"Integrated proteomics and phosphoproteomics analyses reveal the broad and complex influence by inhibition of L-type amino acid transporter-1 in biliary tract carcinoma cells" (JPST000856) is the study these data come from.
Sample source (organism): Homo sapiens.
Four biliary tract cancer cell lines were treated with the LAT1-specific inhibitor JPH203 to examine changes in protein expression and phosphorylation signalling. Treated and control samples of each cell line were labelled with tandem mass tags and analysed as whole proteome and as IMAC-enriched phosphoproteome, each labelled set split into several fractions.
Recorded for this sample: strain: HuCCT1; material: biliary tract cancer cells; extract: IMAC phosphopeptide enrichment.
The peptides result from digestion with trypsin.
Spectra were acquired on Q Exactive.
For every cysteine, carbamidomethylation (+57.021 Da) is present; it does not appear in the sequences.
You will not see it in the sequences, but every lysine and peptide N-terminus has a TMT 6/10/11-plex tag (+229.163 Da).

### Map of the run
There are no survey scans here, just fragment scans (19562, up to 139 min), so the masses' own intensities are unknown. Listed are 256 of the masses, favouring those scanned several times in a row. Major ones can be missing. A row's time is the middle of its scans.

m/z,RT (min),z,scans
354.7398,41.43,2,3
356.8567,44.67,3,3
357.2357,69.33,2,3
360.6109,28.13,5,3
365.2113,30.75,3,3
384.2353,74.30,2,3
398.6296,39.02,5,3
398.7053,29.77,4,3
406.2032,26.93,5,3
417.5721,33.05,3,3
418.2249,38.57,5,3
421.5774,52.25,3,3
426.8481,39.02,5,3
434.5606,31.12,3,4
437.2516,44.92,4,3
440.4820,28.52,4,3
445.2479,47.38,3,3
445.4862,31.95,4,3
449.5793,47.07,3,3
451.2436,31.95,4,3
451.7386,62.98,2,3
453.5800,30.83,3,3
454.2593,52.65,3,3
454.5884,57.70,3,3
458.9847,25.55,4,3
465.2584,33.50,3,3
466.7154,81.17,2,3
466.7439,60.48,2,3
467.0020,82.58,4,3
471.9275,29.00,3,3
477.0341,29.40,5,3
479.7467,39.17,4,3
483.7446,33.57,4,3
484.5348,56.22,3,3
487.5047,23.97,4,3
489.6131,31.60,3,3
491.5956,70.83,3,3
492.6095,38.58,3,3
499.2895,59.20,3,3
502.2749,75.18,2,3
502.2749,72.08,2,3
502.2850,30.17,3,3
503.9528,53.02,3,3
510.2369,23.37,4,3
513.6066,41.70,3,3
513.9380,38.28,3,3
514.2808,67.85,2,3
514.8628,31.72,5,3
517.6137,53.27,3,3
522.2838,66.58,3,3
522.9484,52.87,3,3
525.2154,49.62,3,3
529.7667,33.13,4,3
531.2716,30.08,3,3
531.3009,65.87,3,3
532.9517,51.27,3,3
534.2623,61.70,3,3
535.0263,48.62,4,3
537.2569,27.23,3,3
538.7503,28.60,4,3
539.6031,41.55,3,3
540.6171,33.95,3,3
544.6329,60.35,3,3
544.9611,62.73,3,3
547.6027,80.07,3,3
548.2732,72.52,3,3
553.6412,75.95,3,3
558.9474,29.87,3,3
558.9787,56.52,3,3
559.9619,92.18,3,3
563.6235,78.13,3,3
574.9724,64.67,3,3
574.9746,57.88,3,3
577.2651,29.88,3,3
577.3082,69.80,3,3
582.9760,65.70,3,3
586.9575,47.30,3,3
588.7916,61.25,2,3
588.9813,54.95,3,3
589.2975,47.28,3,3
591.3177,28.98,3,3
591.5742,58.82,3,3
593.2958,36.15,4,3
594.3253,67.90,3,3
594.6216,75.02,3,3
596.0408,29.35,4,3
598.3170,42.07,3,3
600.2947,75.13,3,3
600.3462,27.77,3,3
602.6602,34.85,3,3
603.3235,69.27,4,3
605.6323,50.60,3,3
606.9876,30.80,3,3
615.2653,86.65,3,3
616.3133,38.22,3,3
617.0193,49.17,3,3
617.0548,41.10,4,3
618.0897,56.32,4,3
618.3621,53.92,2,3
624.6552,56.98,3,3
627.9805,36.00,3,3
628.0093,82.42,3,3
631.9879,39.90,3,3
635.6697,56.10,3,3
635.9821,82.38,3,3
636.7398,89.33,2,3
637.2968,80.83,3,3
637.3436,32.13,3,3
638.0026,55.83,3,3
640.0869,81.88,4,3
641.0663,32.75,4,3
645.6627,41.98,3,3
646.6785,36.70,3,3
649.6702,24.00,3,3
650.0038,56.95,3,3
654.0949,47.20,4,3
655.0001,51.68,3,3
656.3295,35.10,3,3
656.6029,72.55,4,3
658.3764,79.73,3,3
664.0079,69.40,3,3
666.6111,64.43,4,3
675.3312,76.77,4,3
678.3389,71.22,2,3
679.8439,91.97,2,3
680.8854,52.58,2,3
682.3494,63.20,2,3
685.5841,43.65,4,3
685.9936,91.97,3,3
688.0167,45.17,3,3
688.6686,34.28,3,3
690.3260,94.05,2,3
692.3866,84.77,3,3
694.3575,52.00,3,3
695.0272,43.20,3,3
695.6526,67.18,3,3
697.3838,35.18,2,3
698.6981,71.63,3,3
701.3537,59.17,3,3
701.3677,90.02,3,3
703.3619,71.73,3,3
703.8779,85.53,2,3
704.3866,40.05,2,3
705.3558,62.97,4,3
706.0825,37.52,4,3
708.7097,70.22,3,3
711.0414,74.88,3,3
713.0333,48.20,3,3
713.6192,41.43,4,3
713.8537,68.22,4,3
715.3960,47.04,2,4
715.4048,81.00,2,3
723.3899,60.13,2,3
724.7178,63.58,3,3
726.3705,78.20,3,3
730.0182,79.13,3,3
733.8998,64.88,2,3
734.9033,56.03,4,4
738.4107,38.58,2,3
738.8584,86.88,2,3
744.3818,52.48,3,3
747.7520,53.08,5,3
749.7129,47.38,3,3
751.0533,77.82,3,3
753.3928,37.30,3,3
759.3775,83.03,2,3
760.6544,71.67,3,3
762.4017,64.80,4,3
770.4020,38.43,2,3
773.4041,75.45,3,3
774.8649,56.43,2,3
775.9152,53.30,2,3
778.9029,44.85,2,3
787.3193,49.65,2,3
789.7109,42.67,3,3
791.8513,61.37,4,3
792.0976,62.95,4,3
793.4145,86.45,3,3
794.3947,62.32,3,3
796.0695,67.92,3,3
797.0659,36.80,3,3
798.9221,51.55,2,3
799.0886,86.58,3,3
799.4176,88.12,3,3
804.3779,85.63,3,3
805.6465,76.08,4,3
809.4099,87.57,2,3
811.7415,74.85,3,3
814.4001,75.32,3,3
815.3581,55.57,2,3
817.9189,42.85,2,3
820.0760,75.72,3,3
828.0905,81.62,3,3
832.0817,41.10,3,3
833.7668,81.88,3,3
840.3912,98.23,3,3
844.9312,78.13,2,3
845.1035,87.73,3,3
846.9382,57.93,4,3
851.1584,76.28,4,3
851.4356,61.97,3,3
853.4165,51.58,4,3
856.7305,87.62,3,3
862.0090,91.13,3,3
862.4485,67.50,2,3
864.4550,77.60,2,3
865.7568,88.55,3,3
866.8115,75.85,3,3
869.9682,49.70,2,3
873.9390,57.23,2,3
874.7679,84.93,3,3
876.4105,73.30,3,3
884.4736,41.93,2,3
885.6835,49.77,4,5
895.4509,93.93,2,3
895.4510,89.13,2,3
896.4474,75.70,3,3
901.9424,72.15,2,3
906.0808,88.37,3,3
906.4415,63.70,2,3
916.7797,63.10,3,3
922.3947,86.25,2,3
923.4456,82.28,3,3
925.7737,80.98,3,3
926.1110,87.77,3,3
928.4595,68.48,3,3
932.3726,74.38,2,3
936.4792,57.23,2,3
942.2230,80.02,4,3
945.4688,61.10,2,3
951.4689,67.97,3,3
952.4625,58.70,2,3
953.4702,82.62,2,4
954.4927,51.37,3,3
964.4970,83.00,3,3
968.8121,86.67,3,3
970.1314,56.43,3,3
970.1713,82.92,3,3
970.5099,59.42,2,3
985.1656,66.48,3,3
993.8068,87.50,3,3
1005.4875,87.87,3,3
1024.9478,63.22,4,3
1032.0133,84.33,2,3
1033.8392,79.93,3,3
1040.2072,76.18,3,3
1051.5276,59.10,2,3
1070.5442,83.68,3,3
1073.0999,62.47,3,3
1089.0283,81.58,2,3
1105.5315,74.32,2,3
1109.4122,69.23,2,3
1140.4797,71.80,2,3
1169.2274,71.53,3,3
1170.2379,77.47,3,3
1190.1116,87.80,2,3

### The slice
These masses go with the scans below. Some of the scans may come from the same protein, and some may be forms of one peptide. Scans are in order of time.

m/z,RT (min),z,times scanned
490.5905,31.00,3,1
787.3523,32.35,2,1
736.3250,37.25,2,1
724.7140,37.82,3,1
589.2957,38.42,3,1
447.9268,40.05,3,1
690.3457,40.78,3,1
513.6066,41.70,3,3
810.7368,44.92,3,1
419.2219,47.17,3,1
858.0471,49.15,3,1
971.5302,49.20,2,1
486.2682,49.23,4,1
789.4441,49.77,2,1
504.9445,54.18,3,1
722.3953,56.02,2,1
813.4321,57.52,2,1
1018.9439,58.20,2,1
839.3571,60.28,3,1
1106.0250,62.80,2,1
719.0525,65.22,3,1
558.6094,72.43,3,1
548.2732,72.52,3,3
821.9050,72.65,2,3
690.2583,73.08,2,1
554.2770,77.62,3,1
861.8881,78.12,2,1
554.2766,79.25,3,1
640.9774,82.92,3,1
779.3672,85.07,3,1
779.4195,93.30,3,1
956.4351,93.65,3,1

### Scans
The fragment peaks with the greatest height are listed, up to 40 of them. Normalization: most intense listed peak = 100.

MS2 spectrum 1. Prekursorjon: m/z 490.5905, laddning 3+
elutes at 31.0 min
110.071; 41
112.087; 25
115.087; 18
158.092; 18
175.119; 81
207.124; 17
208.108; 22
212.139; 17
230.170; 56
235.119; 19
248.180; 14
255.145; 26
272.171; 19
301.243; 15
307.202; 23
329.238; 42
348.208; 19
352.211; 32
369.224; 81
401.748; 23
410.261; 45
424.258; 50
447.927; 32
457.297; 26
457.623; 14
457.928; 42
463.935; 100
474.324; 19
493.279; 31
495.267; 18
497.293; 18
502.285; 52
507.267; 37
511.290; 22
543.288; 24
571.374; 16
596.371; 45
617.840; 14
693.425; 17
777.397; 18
Potential peptides:
1. VQRPHSS[Phospho]PPR: 95%
2. VQRPHS[Phospho]SPPR: 5%
Peak assignments for the leading candidate: 110.071 is immonium H, 112.087 is immonium R-NH3, 158.092 is y1-NH3, 175.119 is y1, 207.124 is int(PH-CO), 230.170 is cleaved tag, 235.119 is int(PH), 255.145 is y2-NH3, 272.171 is y2, 301.243 is a1, 307.202 is b3++, 329.238 is b1, 369.224 is y3, 424.258 is b5++, 457.297 is b2, 457.928 is prec-H3PO4+++, 502.285 is b7-H3PO4++, 596.371 is b3-NH3, 693.425 is b4-NH3

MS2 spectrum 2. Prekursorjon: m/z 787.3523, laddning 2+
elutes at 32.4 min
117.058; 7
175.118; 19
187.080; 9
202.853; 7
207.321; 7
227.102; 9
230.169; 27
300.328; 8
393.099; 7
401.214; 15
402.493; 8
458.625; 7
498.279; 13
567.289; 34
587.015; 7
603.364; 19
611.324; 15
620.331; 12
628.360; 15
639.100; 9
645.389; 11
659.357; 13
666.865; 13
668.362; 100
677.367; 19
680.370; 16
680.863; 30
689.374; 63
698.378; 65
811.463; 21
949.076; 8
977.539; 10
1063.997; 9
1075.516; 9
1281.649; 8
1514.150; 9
Potential peptides:
1. T[Phospho]RS[Phospho]YGSTASVR: 35%
2. T[Phospho]RSY[Phospho]GSTASVR: 10%
3. T[Phospho]RSYGSTAS[Phospho]VR: 10%
4. TRS[Phospho]Y[Phospho]GSTASVR: 5%
Peak assignments for the leading candidate: 175.118 is y1, 230.169 is cleaved tag, 567.289 is b2, 620.331 is y6, 659.357 is y7-H2O, 677.367 is y7

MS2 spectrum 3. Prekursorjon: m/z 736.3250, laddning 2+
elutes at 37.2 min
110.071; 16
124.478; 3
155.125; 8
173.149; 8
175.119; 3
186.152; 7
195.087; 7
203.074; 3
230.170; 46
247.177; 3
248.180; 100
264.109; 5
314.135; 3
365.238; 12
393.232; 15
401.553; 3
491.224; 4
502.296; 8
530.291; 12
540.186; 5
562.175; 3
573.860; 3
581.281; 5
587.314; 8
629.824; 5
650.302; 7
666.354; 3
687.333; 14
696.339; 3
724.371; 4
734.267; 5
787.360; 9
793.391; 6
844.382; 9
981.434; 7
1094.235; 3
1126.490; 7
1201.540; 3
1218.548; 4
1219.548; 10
Potential peptides: no peptide assigned

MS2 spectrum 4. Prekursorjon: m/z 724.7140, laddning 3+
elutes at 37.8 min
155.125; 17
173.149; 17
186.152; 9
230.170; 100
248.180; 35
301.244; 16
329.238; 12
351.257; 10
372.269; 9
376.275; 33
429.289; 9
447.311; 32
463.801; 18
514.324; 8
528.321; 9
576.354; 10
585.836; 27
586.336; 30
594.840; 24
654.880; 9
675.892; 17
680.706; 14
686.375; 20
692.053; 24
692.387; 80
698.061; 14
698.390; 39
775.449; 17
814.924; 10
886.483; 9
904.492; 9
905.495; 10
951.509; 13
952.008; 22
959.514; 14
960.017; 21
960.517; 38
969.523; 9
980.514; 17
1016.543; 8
Potential peptides:
1. KRNS[Phospho]EDEAQEAK: 99%
Peak assignments: 230.170 is cleaved tag, 372.269 is b2++, 376.275 is y1, 429.289 is b3++, 447.311 is y2, 463.801 is b4-H3PO4++, 528.321 is b5-H3PO4++, 576.354 is y3, 585.836 is b6-H3PO4++, 586.336 is b6-H3PO4++ 13C, 692.053 is prec-H3PO4+++, 775.449 is y5, 886.483 is y6-H2O, 904.492 is y6, 905.495 is y6 13C

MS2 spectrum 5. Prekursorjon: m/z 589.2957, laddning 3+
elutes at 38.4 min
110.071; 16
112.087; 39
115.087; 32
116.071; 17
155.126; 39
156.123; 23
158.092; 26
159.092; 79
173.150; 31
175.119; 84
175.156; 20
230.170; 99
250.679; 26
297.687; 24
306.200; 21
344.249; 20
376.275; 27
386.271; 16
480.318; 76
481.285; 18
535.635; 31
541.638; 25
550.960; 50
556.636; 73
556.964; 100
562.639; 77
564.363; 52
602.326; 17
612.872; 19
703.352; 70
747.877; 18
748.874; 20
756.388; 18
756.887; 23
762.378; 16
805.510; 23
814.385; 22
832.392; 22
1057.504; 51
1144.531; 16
Potential peptides:
1. RRS[Phospho]PQEGPTWSR: 90%
Peak assignments: 112.087 is immonium R-NH3, 158.092 is y1-NH3, 159.092 is immonium W, 175.119 is y1, 230.170 is cleaved tag, 306.200 is b3-H3PO4++, 386.271 is b1, 556.636 is prec-H3PO4+++, 703.352 is y6, 814.385 is y7-H2O, 832.392 is y7, 1057.504 is y9

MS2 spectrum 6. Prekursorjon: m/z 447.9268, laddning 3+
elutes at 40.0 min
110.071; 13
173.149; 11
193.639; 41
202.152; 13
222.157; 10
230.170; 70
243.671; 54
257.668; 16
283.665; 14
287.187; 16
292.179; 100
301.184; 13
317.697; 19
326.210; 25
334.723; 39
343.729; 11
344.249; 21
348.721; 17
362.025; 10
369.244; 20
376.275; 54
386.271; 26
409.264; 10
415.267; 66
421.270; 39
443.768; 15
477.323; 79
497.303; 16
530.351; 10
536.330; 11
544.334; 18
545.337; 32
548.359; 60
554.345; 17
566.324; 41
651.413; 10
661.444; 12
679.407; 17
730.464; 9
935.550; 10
Potential peptides:
1. RQS[Phospho]LATK: 99%
Peak assignments: 193.639 is b1++, 230.170 is cleaved tag, 257.668 is b2++, 292.179 is b3-H3PO4++, 348.721 is b4-H3PO4++, 376.275 is y1, 386.271 is b1, 415.267 is prec-H3PO4+++, 477.323 is y2, 497.303 is b2-NH3, 530.351 is y3-H2O, 548.359 is y3, 661.444 is y4, 730.464 is y5-H3PO4

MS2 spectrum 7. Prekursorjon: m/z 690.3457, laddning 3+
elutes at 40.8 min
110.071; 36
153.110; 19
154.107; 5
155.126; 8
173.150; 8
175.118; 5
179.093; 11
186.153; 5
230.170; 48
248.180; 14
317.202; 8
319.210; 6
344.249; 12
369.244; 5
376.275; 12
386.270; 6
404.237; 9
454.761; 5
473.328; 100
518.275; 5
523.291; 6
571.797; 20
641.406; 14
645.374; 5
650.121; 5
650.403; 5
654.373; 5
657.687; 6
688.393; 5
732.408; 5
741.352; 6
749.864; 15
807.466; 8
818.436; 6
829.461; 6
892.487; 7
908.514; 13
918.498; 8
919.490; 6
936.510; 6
Potential peptides:
1. RSQSFTHS[Phospho]PSGDPK: 98%
Peak assignments: 110.071 is immonium H, 230.170 is cleaved tag, 376.275 is y1, 386.270 is b1, 473.328 is y2, 518.275 is y8-H3PO4++, 571.797 is b8-H3PO4++, 645.374 is y4, 657.687 is prec-H3PO4+++, 688.393 is b4, 732.408 is y5, 749.864 is b12-H3PO4++, 818.436 is b5-NH3, 829.461 is y6, 908.514 is a6, 918.498 is b6-H2O, 919.490 is b6-NH3, 936.510 is b6

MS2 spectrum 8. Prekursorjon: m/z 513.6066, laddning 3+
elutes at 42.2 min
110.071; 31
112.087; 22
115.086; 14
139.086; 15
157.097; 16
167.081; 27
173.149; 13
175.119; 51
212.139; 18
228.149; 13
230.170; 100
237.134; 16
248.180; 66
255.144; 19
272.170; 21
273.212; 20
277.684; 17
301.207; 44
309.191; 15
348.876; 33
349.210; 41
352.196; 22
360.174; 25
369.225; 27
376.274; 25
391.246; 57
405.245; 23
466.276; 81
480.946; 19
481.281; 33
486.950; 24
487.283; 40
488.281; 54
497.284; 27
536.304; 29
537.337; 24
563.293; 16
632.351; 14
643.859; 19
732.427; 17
Potential peptides:
1. APRPSAPS[Phospho]PPPR: 99%
Peak assignments: 112.087 is immonium R-NH3, 175.119 is y1, 230.170 is cleaved tag, 255.144 is y2-NH3, 272.170 is y2, 273.212 is a1, 277.684 is b3++, 301.207 is b1, 352.196 is y3-NH3, 369.225 is y3, 405.245 is b6++, 466.276 is y4, 480.946 is prec-H3PO4+++, 481.281 is prec-H3PO4+++ 13C, 488.281 is b8-H3PO4++, 537.337 is b3-NH3, 632.351 is y6-H3PO4

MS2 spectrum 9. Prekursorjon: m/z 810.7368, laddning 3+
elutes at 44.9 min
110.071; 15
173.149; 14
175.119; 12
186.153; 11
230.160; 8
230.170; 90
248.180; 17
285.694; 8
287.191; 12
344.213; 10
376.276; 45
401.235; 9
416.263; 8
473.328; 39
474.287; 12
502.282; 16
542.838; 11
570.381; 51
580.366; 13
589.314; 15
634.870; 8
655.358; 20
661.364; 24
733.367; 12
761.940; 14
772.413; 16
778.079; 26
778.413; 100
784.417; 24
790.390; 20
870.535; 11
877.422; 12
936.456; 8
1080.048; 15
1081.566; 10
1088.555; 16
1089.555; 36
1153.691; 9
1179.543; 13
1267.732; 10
Potential peptides:
1. GGGTSSGGSSTNS[Phospho]LTGSRPPK: 65%
2. GGGTSSGGSSTNSLT[Phospho]GSRPPK: 30%
Peak assignments for the leading candidate: 230.170 is cleaved tag, 285.694 is y3++, 287.191 is b1, 344.213 is b2, 376.276 is y1, 401.235 is b3, 473.328 is y2, 474.287 is a4, 502.282 is b4, 542.838 is y8++, 570.381 is y3, 589.314 is b5, 733.367 is b7, 778.079 is prec-H3PO4+++, 790.390 is b8, 870.535 is y6, 877.422 is b9, 1153.691 is y9-H3PO4, 1179.543 is b12, 1267.732 is y10-H3PO4

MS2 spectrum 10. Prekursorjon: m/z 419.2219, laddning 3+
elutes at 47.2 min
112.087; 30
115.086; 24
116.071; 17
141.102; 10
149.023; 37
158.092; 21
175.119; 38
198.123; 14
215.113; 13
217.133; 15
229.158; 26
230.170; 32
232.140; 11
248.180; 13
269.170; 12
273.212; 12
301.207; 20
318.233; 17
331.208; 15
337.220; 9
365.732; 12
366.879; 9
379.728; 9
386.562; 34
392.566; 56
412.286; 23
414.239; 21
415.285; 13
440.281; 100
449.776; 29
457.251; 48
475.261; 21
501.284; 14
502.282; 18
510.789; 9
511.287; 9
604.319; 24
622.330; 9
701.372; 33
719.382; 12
Potential peptides:
1. ARPFGS[Phospho]VGR: 99%
Peak assignments: 112.087 is immonium R-NH3, 158.092 is y1-NH3, 175.119 is y1, 215.113 is y2-NH3, 229.158 is b2++, 230.170 is cleaved tag, 232.140 is y2, 269.170 is b3-NH3++, 273.212 is a1, 301.207 is b1, 331.208 is y3, 379.728 is b5++, 386.562 is prec-H3PO4+++, 414.239 is b6-H3PO4++, 440.281 is b2-NH3, 457.251 is y5-H3PO4, 604.319 is y6-H3PO4, 701.372 is y7-H3PO4

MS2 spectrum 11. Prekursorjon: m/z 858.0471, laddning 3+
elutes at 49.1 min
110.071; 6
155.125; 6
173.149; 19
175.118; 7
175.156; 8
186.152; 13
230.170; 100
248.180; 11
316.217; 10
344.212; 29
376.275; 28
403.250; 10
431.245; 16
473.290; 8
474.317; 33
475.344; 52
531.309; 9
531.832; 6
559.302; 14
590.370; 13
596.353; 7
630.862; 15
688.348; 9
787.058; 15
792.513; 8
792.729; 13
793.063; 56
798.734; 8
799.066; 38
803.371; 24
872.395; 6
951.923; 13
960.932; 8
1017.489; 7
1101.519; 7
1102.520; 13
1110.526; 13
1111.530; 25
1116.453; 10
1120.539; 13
Potential peptides:
1. NSQEDS[Phospho]EDS[Phospho]EDKDVK: 99%
Peak assignments: 230.170 is cleaved tag, 316.217 is a1, 344.212 is b1, 376.275 is y1, 403.250 is a2, 431.245 is b2, 473.290 is int(DK), 474.317 is y4++, 475.344 is y2, 531.309 is a3, 531.832 is y5++, 559.302 is b3, 590.370 is y3, 596.353 is y6++, 630.862 is y7-H3PO4++, 688.348 is b4, 803.371 is b5, 872.395 is b6-H3PO4, 1116.453 is b8-H3PO4

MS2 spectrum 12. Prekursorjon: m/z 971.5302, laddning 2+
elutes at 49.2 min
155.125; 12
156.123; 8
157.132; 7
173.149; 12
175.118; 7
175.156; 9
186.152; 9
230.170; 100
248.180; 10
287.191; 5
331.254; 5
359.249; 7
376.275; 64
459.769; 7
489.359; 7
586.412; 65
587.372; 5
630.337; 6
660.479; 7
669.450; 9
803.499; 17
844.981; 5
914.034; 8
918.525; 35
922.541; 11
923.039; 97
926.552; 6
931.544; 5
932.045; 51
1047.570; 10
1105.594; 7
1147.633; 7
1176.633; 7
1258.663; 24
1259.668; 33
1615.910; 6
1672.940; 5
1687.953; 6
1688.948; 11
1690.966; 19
Potential peptides:
1. TKDDEGAT[Phospho]PIK: 99%
Peak assignments: 230.170 is cleaved tag, 359.249 is y1-NH3, 376.275 is y1, 489.359 is y2, 586.412 is y3, 660.479 is a2, 669.450 is y4-H3PO4, 803.499 is b3, 918.525 is b4, 922.541 is prec-H3PO4++, 926.552 is y7-H3PO4, 1047.570 is b5, 1258.663 is b8-H3PO4, 1259.668 is b8-H3PO4 13C

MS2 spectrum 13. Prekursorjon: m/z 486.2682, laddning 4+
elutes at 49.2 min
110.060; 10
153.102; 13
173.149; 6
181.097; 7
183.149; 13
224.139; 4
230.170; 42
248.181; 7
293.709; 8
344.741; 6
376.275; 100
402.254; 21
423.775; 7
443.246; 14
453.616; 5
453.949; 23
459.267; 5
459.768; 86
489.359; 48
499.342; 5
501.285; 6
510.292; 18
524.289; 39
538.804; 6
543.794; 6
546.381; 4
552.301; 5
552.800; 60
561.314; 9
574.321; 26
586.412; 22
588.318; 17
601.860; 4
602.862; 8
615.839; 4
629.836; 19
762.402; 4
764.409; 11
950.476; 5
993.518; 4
Same neutral mass as scan 12, at another charge and at about the same time. Recurring here: scan 12's y1, y2 and y3.
Potential peptides:
1. TKDDEGAT[Phospho]PIK: 99%
Peak assignments: 230.170 is cleaved tag, 293.709 is y3++, 344.741 is b2++, 376.275 is y1, 402.254 is b3++, 459.768 is b4++, 489.359 is y2, 524.289 is b5++, 543.794 is b6-H2O++, 552.800 is b6++, 586.412 is y3, 588.318 is b7++, 629.836 is b8-H3PO4++

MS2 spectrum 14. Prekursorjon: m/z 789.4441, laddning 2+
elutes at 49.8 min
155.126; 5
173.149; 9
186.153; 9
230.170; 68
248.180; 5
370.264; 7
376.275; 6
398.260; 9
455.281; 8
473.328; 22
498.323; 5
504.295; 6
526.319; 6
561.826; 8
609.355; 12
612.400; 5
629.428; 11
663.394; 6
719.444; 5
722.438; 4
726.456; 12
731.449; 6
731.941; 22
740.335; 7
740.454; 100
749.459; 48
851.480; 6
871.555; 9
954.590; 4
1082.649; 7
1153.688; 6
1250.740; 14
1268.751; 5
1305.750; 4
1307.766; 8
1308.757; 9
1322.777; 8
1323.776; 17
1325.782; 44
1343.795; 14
Potential peptides:
1. PAGAT[Phospho]LERPK: 99%
Peak assignments: 230.170 is cleaved tag, 370.264 is a2, 376.275 is y1, 398.260 is b2, 455.281 is b3, 473.328 is y2, 498.323 is a4, 504.295 is b8-H3PO4++, 526.319 is b4, 609.355 is b5-H3PO4, 612.400 is y3-NH3, 629.428 is y3, 722.438 is b6-H3PO4, 740.454 is prec-H3PO4++, 851.480 is b7-H3PO4, 871.555 is y5, 954.590 is y6-H3PO4, 1082.649 is y8-H3PO4, 1153.688 is y9-H3PO4

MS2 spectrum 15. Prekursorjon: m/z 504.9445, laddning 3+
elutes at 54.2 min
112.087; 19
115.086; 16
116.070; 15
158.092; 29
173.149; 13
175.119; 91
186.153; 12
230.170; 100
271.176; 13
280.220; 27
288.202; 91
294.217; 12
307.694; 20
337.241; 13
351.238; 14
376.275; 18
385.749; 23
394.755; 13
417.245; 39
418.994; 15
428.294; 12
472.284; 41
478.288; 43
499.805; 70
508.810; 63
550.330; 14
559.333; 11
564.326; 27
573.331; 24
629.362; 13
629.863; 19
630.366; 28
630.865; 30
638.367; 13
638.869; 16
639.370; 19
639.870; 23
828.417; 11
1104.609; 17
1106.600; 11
Potential peptides:
1. KNS[Phospho]LDELR: 98%
Peak assignments: 112.087 is immonium R-NH3, 158.092 is y1-NH3, 175.119 is y1, 230.170 is cleaved tag, 271.176 is y2-NH3, 288.202 is y2, 294.217 is b1++, 351.238 is b2++, 385.749 is b3-H3PO4++, 417.245 is y3, 472.284 is prec-H3PO4+++, 499.805 is b5-H3PO4++, 564.326 is b6-H3PO4++, 828.417 is y7-H3PO4

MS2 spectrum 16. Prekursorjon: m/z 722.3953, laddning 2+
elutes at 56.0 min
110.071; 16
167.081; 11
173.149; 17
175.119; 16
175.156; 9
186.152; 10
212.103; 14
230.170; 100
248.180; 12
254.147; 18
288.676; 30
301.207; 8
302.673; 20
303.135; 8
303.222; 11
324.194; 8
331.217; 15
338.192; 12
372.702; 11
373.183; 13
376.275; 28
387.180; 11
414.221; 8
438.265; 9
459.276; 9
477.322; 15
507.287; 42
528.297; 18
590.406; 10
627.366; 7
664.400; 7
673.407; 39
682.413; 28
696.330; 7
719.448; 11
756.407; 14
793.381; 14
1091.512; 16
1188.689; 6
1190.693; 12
Potential peptides:
1. TQS[Phospho]VEITK: 99%
Peak assignments: 230.170 is cleaved tag, 303.222 is a1, 331.217 is b1, 376.275 is y1, 459.276 is b2, 477.322 is y2, 528.297 is b3-H3PO4, 590.406 is y3, 627.366 is b4-H3PO4, 673.407 is prec-H3PO4++, 719.448 is y4, 756.407 is b5-H3PO4

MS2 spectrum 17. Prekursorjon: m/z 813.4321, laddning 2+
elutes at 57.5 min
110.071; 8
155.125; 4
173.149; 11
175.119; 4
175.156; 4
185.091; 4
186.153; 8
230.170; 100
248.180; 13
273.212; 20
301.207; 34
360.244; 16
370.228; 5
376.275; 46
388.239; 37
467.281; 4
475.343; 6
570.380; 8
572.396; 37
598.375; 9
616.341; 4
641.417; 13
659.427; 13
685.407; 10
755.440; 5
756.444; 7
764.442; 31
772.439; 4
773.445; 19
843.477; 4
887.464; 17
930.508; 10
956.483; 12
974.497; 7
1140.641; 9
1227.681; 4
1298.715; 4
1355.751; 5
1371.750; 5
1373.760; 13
Potential peptides:
1. ASPLSSDS[Phospho]PVK: 99%
Peak assignments: 185.091 is int(SP), 230.170 is cleaved tag, 273.212 is a1, 301.207 is b1, 360.244 is a2, 370.228 is b2-H2O, 376.275 is y1, 388.239 is b2, 467.281 is b3-H2O, 475.343 is y2, 570.380 is a4, 572.396 is y3, 598.375 is b4, 641.417 is y4-H3PO4, 685.407 is b5, 756.444 is y5-H3PO4, 764.442 is prec-H3PO4++, 772.439 is b6, 843.477 is y6-H3PO4, 887.464 is b7, 930.508 is y7-H3PO4, 956.483 is b8-H3PO4, 1140.641 is y9-H3PO4, 1227.681 is y10-H3PO4

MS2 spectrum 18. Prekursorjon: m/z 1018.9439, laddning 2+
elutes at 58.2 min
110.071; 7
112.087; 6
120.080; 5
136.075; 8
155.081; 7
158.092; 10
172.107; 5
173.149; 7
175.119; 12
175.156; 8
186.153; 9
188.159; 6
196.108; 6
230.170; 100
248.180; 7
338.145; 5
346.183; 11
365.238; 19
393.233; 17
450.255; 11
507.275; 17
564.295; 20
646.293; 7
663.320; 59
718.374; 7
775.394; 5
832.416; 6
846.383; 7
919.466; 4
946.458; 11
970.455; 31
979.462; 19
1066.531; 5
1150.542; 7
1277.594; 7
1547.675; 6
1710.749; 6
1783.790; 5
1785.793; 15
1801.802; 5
Potential peptides:
1. YGGGPGGGNFGGS[Phospho]PGYGGGR: 99%
Peak assignments: 112.087 is immonium R-NH3, 120.080 is immonium F, 136.075 is immonium Y, 155.081 is int(GP), 158.092 is y1-NH3, 175.119 is y1, 230.170 is cleaved tag, 346.183 is y4, 365.238 is a1, 393.233 is b1, 450.255 is b2, 507.275 is b3, 564.295 is b4, 646.293 is y7-NH3, 663.320 is y7, 718.374 is b6, 775.394 is b7, 832.416 is b8, 846.383 is y10-H3PO4, 946.458 is b9, 1150.542 is b11

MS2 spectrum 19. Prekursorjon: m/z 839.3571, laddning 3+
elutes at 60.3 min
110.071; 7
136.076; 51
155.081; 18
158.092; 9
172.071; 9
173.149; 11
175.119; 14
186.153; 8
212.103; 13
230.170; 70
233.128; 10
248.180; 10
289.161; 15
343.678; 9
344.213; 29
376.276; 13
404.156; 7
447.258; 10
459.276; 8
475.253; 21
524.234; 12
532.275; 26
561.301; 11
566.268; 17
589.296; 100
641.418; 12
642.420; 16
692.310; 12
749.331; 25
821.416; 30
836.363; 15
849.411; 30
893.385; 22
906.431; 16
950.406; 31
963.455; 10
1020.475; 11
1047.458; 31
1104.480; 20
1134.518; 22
Potential peptides:
1. NM[Oxidation]GGPYGGGNYGPGGSGGS[Phospho]GGYGGR at M+1: 70%
Peak assignments: 136.076 is immonium Y, 158.092 is y1-NH3, 172.071 is int(GGG), 175.119 is y1, 212.103 is int(GGP), 230.170 is cleaved tag, 289.161 is y3, 344.213 is b1, 524.234 is y13-H3PO4++, 566.268 is y6, 692.310 is y8-H3PO4, 749.331 is y9-H3PO4, 836.363 is y10-H3PO4, 893.385 is y11-H3PO4, 950.406 is y12-H3PO4, 1047.458 is y13-H3PO4, 1104.480 is y14-H3PO4

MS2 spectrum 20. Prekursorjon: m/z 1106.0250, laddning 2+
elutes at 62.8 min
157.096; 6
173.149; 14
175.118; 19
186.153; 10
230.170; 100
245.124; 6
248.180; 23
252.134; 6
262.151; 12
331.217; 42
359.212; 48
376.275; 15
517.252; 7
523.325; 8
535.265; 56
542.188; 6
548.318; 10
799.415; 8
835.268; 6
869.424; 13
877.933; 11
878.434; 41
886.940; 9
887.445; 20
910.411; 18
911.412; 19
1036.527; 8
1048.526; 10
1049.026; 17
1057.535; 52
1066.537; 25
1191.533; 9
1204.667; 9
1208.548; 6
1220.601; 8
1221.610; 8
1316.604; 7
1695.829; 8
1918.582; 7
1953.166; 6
Potential peptides:
1. EPPT[Phospho]IRPNSPYDLCSR: 55%
2. EPPTIRPNS[Phospho]PYDLCSR: 35%
Peak assignments for the leading candidate: 175.118 is y1, 230.170 is cleaved tag, 245.124 is y2-NH3, 262.151 is y2, 331.217 is a1, 359.212 is b1, 517.252 is y4-H2O, 535.265 is y4, 877.933 is y15-H3PO4++, 910.411 is y7, 911.412 is y7 13C

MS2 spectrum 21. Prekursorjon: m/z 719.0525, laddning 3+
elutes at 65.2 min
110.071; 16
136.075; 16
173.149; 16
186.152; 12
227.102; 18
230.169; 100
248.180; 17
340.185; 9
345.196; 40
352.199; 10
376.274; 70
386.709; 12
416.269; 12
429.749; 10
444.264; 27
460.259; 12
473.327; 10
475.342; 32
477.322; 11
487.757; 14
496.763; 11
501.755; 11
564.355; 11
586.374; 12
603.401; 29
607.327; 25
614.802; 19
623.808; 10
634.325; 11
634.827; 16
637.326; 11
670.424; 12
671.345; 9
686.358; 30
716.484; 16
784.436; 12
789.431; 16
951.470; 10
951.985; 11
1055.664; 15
Potential peptides:
1. TESRS[Phospho]TEPELIQVK: 85%
2. TESRST[Phospho]EPELIQVK: 5%
Peak assignments for the leading candidate: 230.169 is cleaved tag, 340.185 is int(PEL), 352.199 is b4++, 376.274 is y1, 386.709 is b5-H3PO4++, 460.259 is b2, 475.342 is y2, 501.755 is b7-H3PO4++, 586.374 is y3-NH3, 603.401 is y3, 614.802 is b9-H3PO4++, 671.345 is b10-H3PO4++, 686.358 is b4-NH3, 716.484 is y4, 1055.664 is y7

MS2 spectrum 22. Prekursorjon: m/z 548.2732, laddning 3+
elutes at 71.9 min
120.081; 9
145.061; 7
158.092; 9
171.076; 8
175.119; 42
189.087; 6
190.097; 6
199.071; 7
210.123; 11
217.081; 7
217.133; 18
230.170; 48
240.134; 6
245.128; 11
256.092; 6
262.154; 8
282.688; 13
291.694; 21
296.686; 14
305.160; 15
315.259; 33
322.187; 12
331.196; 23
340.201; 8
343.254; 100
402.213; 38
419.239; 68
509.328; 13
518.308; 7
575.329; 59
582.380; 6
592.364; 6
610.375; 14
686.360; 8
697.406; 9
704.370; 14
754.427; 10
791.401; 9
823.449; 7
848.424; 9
Potential peptides:
1. LPS[Phospho]TSGSEGVPFR: 65%
2. LPST[Phospho]SGSEGVPFR: 15%
3. LPSTS[Phospho]GSEGVPFR: 15%
Peak assignments for the leading candidate: 120.081 is immonium F, 145.061 is int(SG), 158.092 is y1-NH3, 171.076 is int(TS-H2O), 175.119 is y1, 189.087 is int(TS), 199.071 is int(SE-H2O), 210.123 is y3++, 217.081 is int(SE), 217.133 is int(PF-CO), 230.170 is cleaved tag, 245.128 is int(PF), 305.160 is y2-NH3, 315.259 is a1, 322.187 is y2, 343.254 is b1, 402.213 is y3-NH3, 419.239 is y3, 509.328 is b3-H3PO4, 518.308 is y4, 575.329 is y5, 610.375 is b4-H3PO4, 686.360 is y6-H2O, 697.406 is b5-H3PO4, 704.370 is y6, 754.427 is b6-H3PO4, 791.401 is y7, 848.424 is y8

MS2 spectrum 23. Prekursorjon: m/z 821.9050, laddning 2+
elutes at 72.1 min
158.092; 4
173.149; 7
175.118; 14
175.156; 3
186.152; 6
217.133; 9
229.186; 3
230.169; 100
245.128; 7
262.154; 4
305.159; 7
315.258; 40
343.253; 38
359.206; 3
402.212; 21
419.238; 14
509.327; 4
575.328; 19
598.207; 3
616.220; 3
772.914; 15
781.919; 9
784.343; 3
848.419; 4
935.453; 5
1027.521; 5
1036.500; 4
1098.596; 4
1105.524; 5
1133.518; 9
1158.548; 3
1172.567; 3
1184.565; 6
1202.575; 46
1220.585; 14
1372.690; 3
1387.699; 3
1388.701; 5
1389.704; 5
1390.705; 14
Potential peptides:
1. LPS[Phospho]TSGSEGVPFR: 98%
Peak assignments: 158.092 is y1-NH3, 175.118 is y1, 217.133 is int(PF-CO), 230.169 is cleaved tag, 245.128 is int(PF), 305.159 is y2-NH3, 315.258 is a1, 343.253 is b1, 402.212 is y3-NH3, 419.238 is y3, 509.327 is b3-H3PO4, 575.328 is y5, 772.914 is prec-H3PO4++, 848.419 is y8, 935.453 is y9, 1027.521 is b9-H3PO4, 1036.500 is y10, 1105.524 is y11-H3PO4, 1202.575 is y12-H3PO4

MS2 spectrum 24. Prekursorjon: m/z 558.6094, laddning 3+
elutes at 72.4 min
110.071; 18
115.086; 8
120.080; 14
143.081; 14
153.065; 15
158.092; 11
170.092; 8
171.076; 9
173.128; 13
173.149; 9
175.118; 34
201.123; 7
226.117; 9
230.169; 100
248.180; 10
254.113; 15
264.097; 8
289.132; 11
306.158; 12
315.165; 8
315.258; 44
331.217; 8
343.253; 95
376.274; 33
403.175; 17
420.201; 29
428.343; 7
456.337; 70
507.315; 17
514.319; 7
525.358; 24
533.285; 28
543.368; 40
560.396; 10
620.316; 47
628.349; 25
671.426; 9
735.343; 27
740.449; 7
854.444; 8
Potential peptides:
1. ILSQS[Phospho]TDSLNMR: 75%
2. ILSQST[Phospho]DSLNMR: 20%
Peak assignments for the leading candidate: 158.092 is y1-NH3, 173.128 is int(LS-CO), 175.118 is y1, 201.123 is int(LS), 230.169 is cleaved tag, 289.132 is y2-NH3, 306.158 is y2, 315.165 is int(SLN), 315.258 is a1, 343.253 is b1, 403.175 is y3-NH3, 420.201 is y3, 428.343 is a2, 456.337 is b2, 525.358 is b3-H2O, 533.285 is y4, 543.368 is b3, 620.316 is y5, 671.426 is b4, 735.343 is y6, 740.449 is b5-H3PO4

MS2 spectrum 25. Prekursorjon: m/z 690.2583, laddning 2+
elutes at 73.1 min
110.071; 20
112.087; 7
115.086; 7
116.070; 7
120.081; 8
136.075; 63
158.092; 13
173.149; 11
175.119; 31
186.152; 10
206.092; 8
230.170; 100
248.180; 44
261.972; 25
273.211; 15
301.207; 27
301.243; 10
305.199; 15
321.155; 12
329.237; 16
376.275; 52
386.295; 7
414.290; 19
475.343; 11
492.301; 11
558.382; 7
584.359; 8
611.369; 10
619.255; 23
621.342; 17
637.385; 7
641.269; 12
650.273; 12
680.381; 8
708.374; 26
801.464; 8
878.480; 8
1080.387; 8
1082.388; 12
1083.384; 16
Potential peptides: no peptide assigned

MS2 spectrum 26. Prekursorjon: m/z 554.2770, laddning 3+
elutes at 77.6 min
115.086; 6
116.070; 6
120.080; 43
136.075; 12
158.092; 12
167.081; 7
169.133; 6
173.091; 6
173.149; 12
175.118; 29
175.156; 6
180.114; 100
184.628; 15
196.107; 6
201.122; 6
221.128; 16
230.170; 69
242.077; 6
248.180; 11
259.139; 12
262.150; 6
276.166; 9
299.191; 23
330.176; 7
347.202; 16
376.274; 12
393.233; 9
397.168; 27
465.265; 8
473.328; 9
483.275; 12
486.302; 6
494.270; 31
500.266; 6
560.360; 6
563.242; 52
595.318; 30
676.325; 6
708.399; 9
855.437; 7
Potential peptides:
1. S[Phospho]PSLGSDLTFATR: 99%
Peak assignments: 120.080 is immonium F, 158.092 is y1-NH3, 173.091 is int(AT), 175.118 is y1, 201.122 is int(SL), 230.170 is cleaved tag, 259.139 is y2-NH3, 276.166 is y2, 330.176 is y3-NH3, 347.202 is y3, 397.168 is b1, 483.275 is b3-H3PO4, 494.270 is y4, 563.242 is b3-H2O, 595.318 is y5, 676.325 is b4-H2O, 708.399 is y6, 855.437 is b7-H3PO4

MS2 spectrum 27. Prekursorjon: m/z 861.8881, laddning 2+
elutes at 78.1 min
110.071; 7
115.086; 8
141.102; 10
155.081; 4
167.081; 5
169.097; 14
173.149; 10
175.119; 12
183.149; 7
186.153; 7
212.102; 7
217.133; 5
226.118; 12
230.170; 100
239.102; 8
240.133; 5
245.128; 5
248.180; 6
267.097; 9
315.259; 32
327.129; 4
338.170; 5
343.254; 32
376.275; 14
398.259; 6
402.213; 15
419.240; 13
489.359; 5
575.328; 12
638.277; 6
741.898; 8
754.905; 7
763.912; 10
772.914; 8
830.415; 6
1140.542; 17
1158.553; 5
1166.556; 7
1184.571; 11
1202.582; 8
Potential peptides:
1. LPS[Phospho]TSGS[Phospho]EGVPFR: 35%
2. LPSTS[Phospho]GS[Phospho]EGVPFR: 25%
3. LPST[Phospho]SGS[Phospho]EGVPFR: 15%
4. LPS[Phospho]TS[Phospho]GSEGVPFR: 5%
Peak assignments for the leading candidate: 175.119 is y1, 230.170 is cleaved tag, 315.259 is a1, 343.254 is b1, 402.213 is y3-NH3, 419.240 is y3, 575.328 is y5, 830.415 is y8-H3PO4

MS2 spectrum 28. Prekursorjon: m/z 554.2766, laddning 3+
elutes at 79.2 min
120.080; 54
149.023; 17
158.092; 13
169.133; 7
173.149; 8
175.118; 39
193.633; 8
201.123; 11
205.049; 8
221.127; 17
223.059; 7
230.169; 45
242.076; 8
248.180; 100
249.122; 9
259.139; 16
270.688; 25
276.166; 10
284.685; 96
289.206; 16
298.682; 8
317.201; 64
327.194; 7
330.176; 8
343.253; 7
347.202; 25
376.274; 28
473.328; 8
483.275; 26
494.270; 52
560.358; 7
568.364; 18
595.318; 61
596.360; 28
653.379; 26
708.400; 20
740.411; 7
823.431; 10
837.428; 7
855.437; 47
Same precursor as scan 26, but 2 min later. A modification may sit on another residue here, which would move the fragments between the two sites. Recurring here: that scan's y1, y2, y3, y4, y5 and y6.
Potential peptides:
1. SPS[Phospho]LGSDLTFATR: 95%
Peak assignments: 120.080 is immonium F, 158.092 is y1-NH3, 175.118 is y1, 221.127 is int(TF-CO), 230.169 is cleaved tag, 249.122 is int(TF), 259.139 is y2-NH3, 276.166 is y2, 289.206 is a1, 317.201 is b1, 330.176 is y3-NH3, 347.202 is y3, 483.275 is b3-H3PO4, 494.270 is y4, 595.318 is y5, 596.360 is b4-H3PO4, 653.379 is b5-H3PO4, 708.400 is y6, 740.411 is b6-H3PO4, 823.431 is y7, 855.437 is b7-H3PO4

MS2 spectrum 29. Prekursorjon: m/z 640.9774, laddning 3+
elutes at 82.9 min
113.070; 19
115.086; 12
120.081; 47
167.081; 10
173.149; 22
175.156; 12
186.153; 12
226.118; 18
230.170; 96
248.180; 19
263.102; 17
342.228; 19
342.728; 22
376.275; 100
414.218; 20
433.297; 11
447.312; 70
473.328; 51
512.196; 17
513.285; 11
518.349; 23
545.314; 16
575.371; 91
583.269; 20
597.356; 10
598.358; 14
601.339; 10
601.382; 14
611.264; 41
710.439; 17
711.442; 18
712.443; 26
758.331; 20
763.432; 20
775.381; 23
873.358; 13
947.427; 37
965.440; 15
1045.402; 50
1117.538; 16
Potential peptides:
1. S[Phospho]DVFDGDLGMGAAK: 99%
Peak assignments: 120.081 is immonium F, 230.170 is cleaved tag, 263.102 is int(FD), 376.275 is y1, 414.218 is b2-H3PO4, 447.312 is y2, 512.196 is b2, 513.285 is b3-H3PO4, 518.349 is y3, 575.371 is y4, 583.269 is a3, 611.264 is b3, 758.331 is b4, 763.432 is y6, 775.381 is b5-H3PO4, 873.358 is b5, 947.427 is b7-H3PO4, 1045.402 is b7, 1117.538 is b9-H3PO4

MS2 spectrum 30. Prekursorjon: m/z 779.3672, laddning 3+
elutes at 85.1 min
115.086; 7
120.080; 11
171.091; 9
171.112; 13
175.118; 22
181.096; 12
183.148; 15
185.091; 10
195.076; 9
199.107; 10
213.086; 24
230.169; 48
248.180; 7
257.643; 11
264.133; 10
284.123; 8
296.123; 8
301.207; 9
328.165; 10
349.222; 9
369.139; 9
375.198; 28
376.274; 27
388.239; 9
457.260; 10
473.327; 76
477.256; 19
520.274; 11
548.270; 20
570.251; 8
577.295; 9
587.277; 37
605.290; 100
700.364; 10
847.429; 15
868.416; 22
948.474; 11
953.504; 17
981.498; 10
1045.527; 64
Potential peptides:
1. ASCGPPS[Phospho]LPDPTFLPDAER: 99%
Peak assignments: 120.080 is immonium F, 171.112 is int(PT-CO), 175.118 is y1, 181.096 is int(PT-H2O), 185.091 is int(PD-CO), 199.107 is int(PT), 213.086 is int(PD), 230.169 is cleaved tag, 284.123 is int(PDA), 301.207 is b1, 375.198 is y3, 388.239 is b2, 520.274 is a3, 548.270 is b3, 570.251 is y5-NH3, 577.295 is a4, 587.277 is y5, 605.290 is b4, 700.364 is y6, 847.429 is y7, 868.416 is b7-H3PO4, 948.474 is y8, 981.498 is b8-H3PO4, 1045.527 is y9

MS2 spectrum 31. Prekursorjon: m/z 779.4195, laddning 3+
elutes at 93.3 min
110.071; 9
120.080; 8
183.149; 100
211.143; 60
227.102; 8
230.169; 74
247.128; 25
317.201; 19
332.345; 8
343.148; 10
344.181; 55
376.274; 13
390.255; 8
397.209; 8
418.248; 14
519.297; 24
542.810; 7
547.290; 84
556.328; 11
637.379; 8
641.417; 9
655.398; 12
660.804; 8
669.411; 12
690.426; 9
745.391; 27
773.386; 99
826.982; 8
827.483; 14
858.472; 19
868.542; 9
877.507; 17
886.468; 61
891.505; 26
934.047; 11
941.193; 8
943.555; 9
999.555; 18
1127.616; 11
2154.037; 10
Potential peptides:
1. STEPELIQVKS[Phospho]ELPLD: 99%
Peak assignments: 183.149 is int(LP-CO), 211.143 is int(LP), 227.102 is int(EP), 230.169 is cleaved tag, 247.128 is y2, 317.201 is b1, 344.181 is y3, 390.255 is a2, 418.248 is b2, 519.297 is a3, 547.290 is b3, 556.328 is y8-H3PO4++, 745.391 is a5, 773.386 is b5, 826.982 is b11-H3PO4++, 827.483 is b11-H3PO4++ 13C, 858.472 is a6, 886.468 is b6, 891.505 is b12-H3PO4++, 999.555 is b7, 1127.616 is b8

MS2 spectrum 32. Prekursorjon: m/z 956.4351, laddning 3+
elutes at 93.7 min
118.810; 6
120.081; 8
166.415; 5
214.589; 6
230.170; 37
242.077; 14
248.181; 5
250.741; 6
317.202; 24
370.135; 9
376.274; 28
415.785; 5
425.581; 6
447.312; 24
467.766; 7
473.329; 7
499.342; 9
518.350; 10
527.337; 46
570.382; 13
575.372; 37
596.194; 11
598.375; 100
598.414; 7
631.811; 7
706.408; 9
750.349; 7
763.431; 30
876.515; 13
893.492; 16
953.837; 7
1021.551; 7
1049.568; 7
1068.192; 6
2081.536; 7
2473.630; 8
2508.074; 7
Relative to scan 29, the neutral mass is about 946.37 Da heavier. The peaks in common include that scan's y1, y2, y3, y4 and y6.
Potential peptides:
1. SPLAPS[Phospho]EGAGS[Phospho]DVFDGDLGMGAAK: 99%
Peak assignments: 120.081 is immonium F, 230.170 is cleaved tag, 317.202 is b1, 376.274 is y1, 447.312 is y2, 499.342 is a3, 518.350 is y3, 527.337 is b3, 570.382 is a4, 575.372 is y4, 598.375 is b4, 706.408 is y5, 763.431 is y6, 876.515 is y7, 893.492 is b7-H3PO4, 1021.551 is b9-H3PO4

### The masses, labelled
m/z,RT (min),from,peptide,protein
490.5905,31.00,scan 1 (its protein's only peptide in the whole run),VQRPHSS[Phospho]PPR (site uncertain),TCP11L1 (rests on one peptide)
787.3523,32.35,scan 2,T[Phospho]RS[Phospho]YGSTASVR (only a guess),"LYSMD2, if the peptide is right"
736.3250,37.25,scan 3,no label,-
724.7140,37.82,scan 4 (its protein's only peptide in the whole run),KRNS[Phospho]EDEAQEAK,NBAS (rests on one peptide)
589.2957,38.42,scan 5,RRS[Phospho]PQEGPTWSR,CEP170B
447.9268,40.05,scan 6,RQS[Phospho]LATK,MYO1C
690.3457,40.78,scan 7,RSQSFTHS[Phospho]PSGDPK,CEP170B
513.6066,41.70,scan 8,APRPSAPS[Phospho]PPPR,LYSMD2
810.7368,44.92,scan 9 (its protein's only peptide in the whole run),GGGTSSGGSSTNS[Phospho]LTGSRPPK (site uncertain),EEIG1 (rests on one peptide)
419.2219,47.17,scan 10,ARPFGS[Phospho]VGR,CEP170B
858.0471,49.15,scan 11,NSQEDS[Phospho]EDS[Phospho]EDKDVK,NUCKS1
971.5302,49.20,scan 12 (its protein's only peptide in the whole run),TKDDEGAT[Phospho]PIK,USP34 (rests on one peptide)
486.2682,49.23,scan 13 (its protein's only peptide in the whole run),TKDDEGAT[Phospho]PIK,USP34 (rests on one peptide)
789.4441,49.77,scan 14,PAGAT[Phospho]LERPK,ERBB2
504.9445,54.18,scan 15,KNS[Phospho]LDELR,CD2AP
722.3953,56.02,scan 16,TQS[Phospho]VEITK,CD2AP
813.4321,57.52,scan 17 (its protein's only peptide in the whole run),ASPLSSDS[Phospho]PVK,C2CD2 (rests on one peptide)
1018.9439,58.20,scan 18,YGGGPGGGNFGGS[Phospho]PGYGGGR,HNRNPA2B1
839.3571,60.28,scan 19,NM[Oxidation]GGPYGGGNYGPGGSGGS[Phospho]GGYGGR at M+1 (uncertain),"HNRNPA2B1, if the peptide is right"
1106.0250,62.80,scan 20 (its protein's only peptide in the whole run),EPPT[Phospho]IRPNSPYDLCSR (site uncertain),USP28 (rests on one peptide)
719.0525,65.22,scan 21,TESRS[Phospho]TEPELIQVK (site uncertain),SLC1A5
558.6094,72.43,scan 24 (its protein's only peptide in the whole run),ILSQS[Phospho]TDSLNMR (site uncertain),ARHGEF2 (rests on one peptide)
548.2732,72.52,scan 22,LPS[Phospho]TSGSEGVPFR (site uncertain),EPHA2
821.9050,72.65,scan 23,LPS[Phospho]TSGSEGVPFR,EPHA2
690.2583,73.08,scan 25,no label,-
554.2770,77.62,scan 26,S[Phospho]PSLGSDLTFATR,SNTB2
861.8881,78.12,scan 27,LPS[Phospho]TSGS[Phospho]EGVPFR (only a guess),"EPHA2, if the peptide is right"
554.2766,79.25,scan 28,SPS[Phospho]LGSDLTFATR,SNTB2
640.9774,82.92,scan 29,S[Phospho]DVFDGDLGMGAAK,ERBB2
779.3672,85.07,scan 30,ASCGPPS[Phospho]LPDPTFLPDAER,CEP170B
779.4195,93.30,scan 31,STEPELIQVKS[Phospho]ELPLD,SLC1A5
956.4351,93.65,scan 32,SPLAPS[Phospho]EGAGS[Phospho]DVFDGDLGMGAAK,ERBB2

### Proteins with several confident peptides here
- Scans 5, 7, 10 and 30: 4 peptides of Centrosomal protein of 170 kDa protein B (CEP170B, Q9Y4F5). These scans cover residues 418-431, 487-495, 770-781 and 1568-1586 of its 1589 residues.
- Scans 14, 29 and 32: 3 peptides of Receptor tyrosine-protein kinase erbB-2 (ERBB2, P04626). These scans cover residues 1073-1096 and 1162-1171 of its 1255 residues.
- Scans 15 and 16: 2 peptides of CD2-associated protein (CD2AP, Q9Y5K6). These scans cover residues 254-261 and 580-587 of its 639 residues.
- Scans 21 and 31: 2 peptides of Neutral amino acid transporter B(0) (SLC1A5, Q15758). These scans cover residues 489-508 of its 541 residues.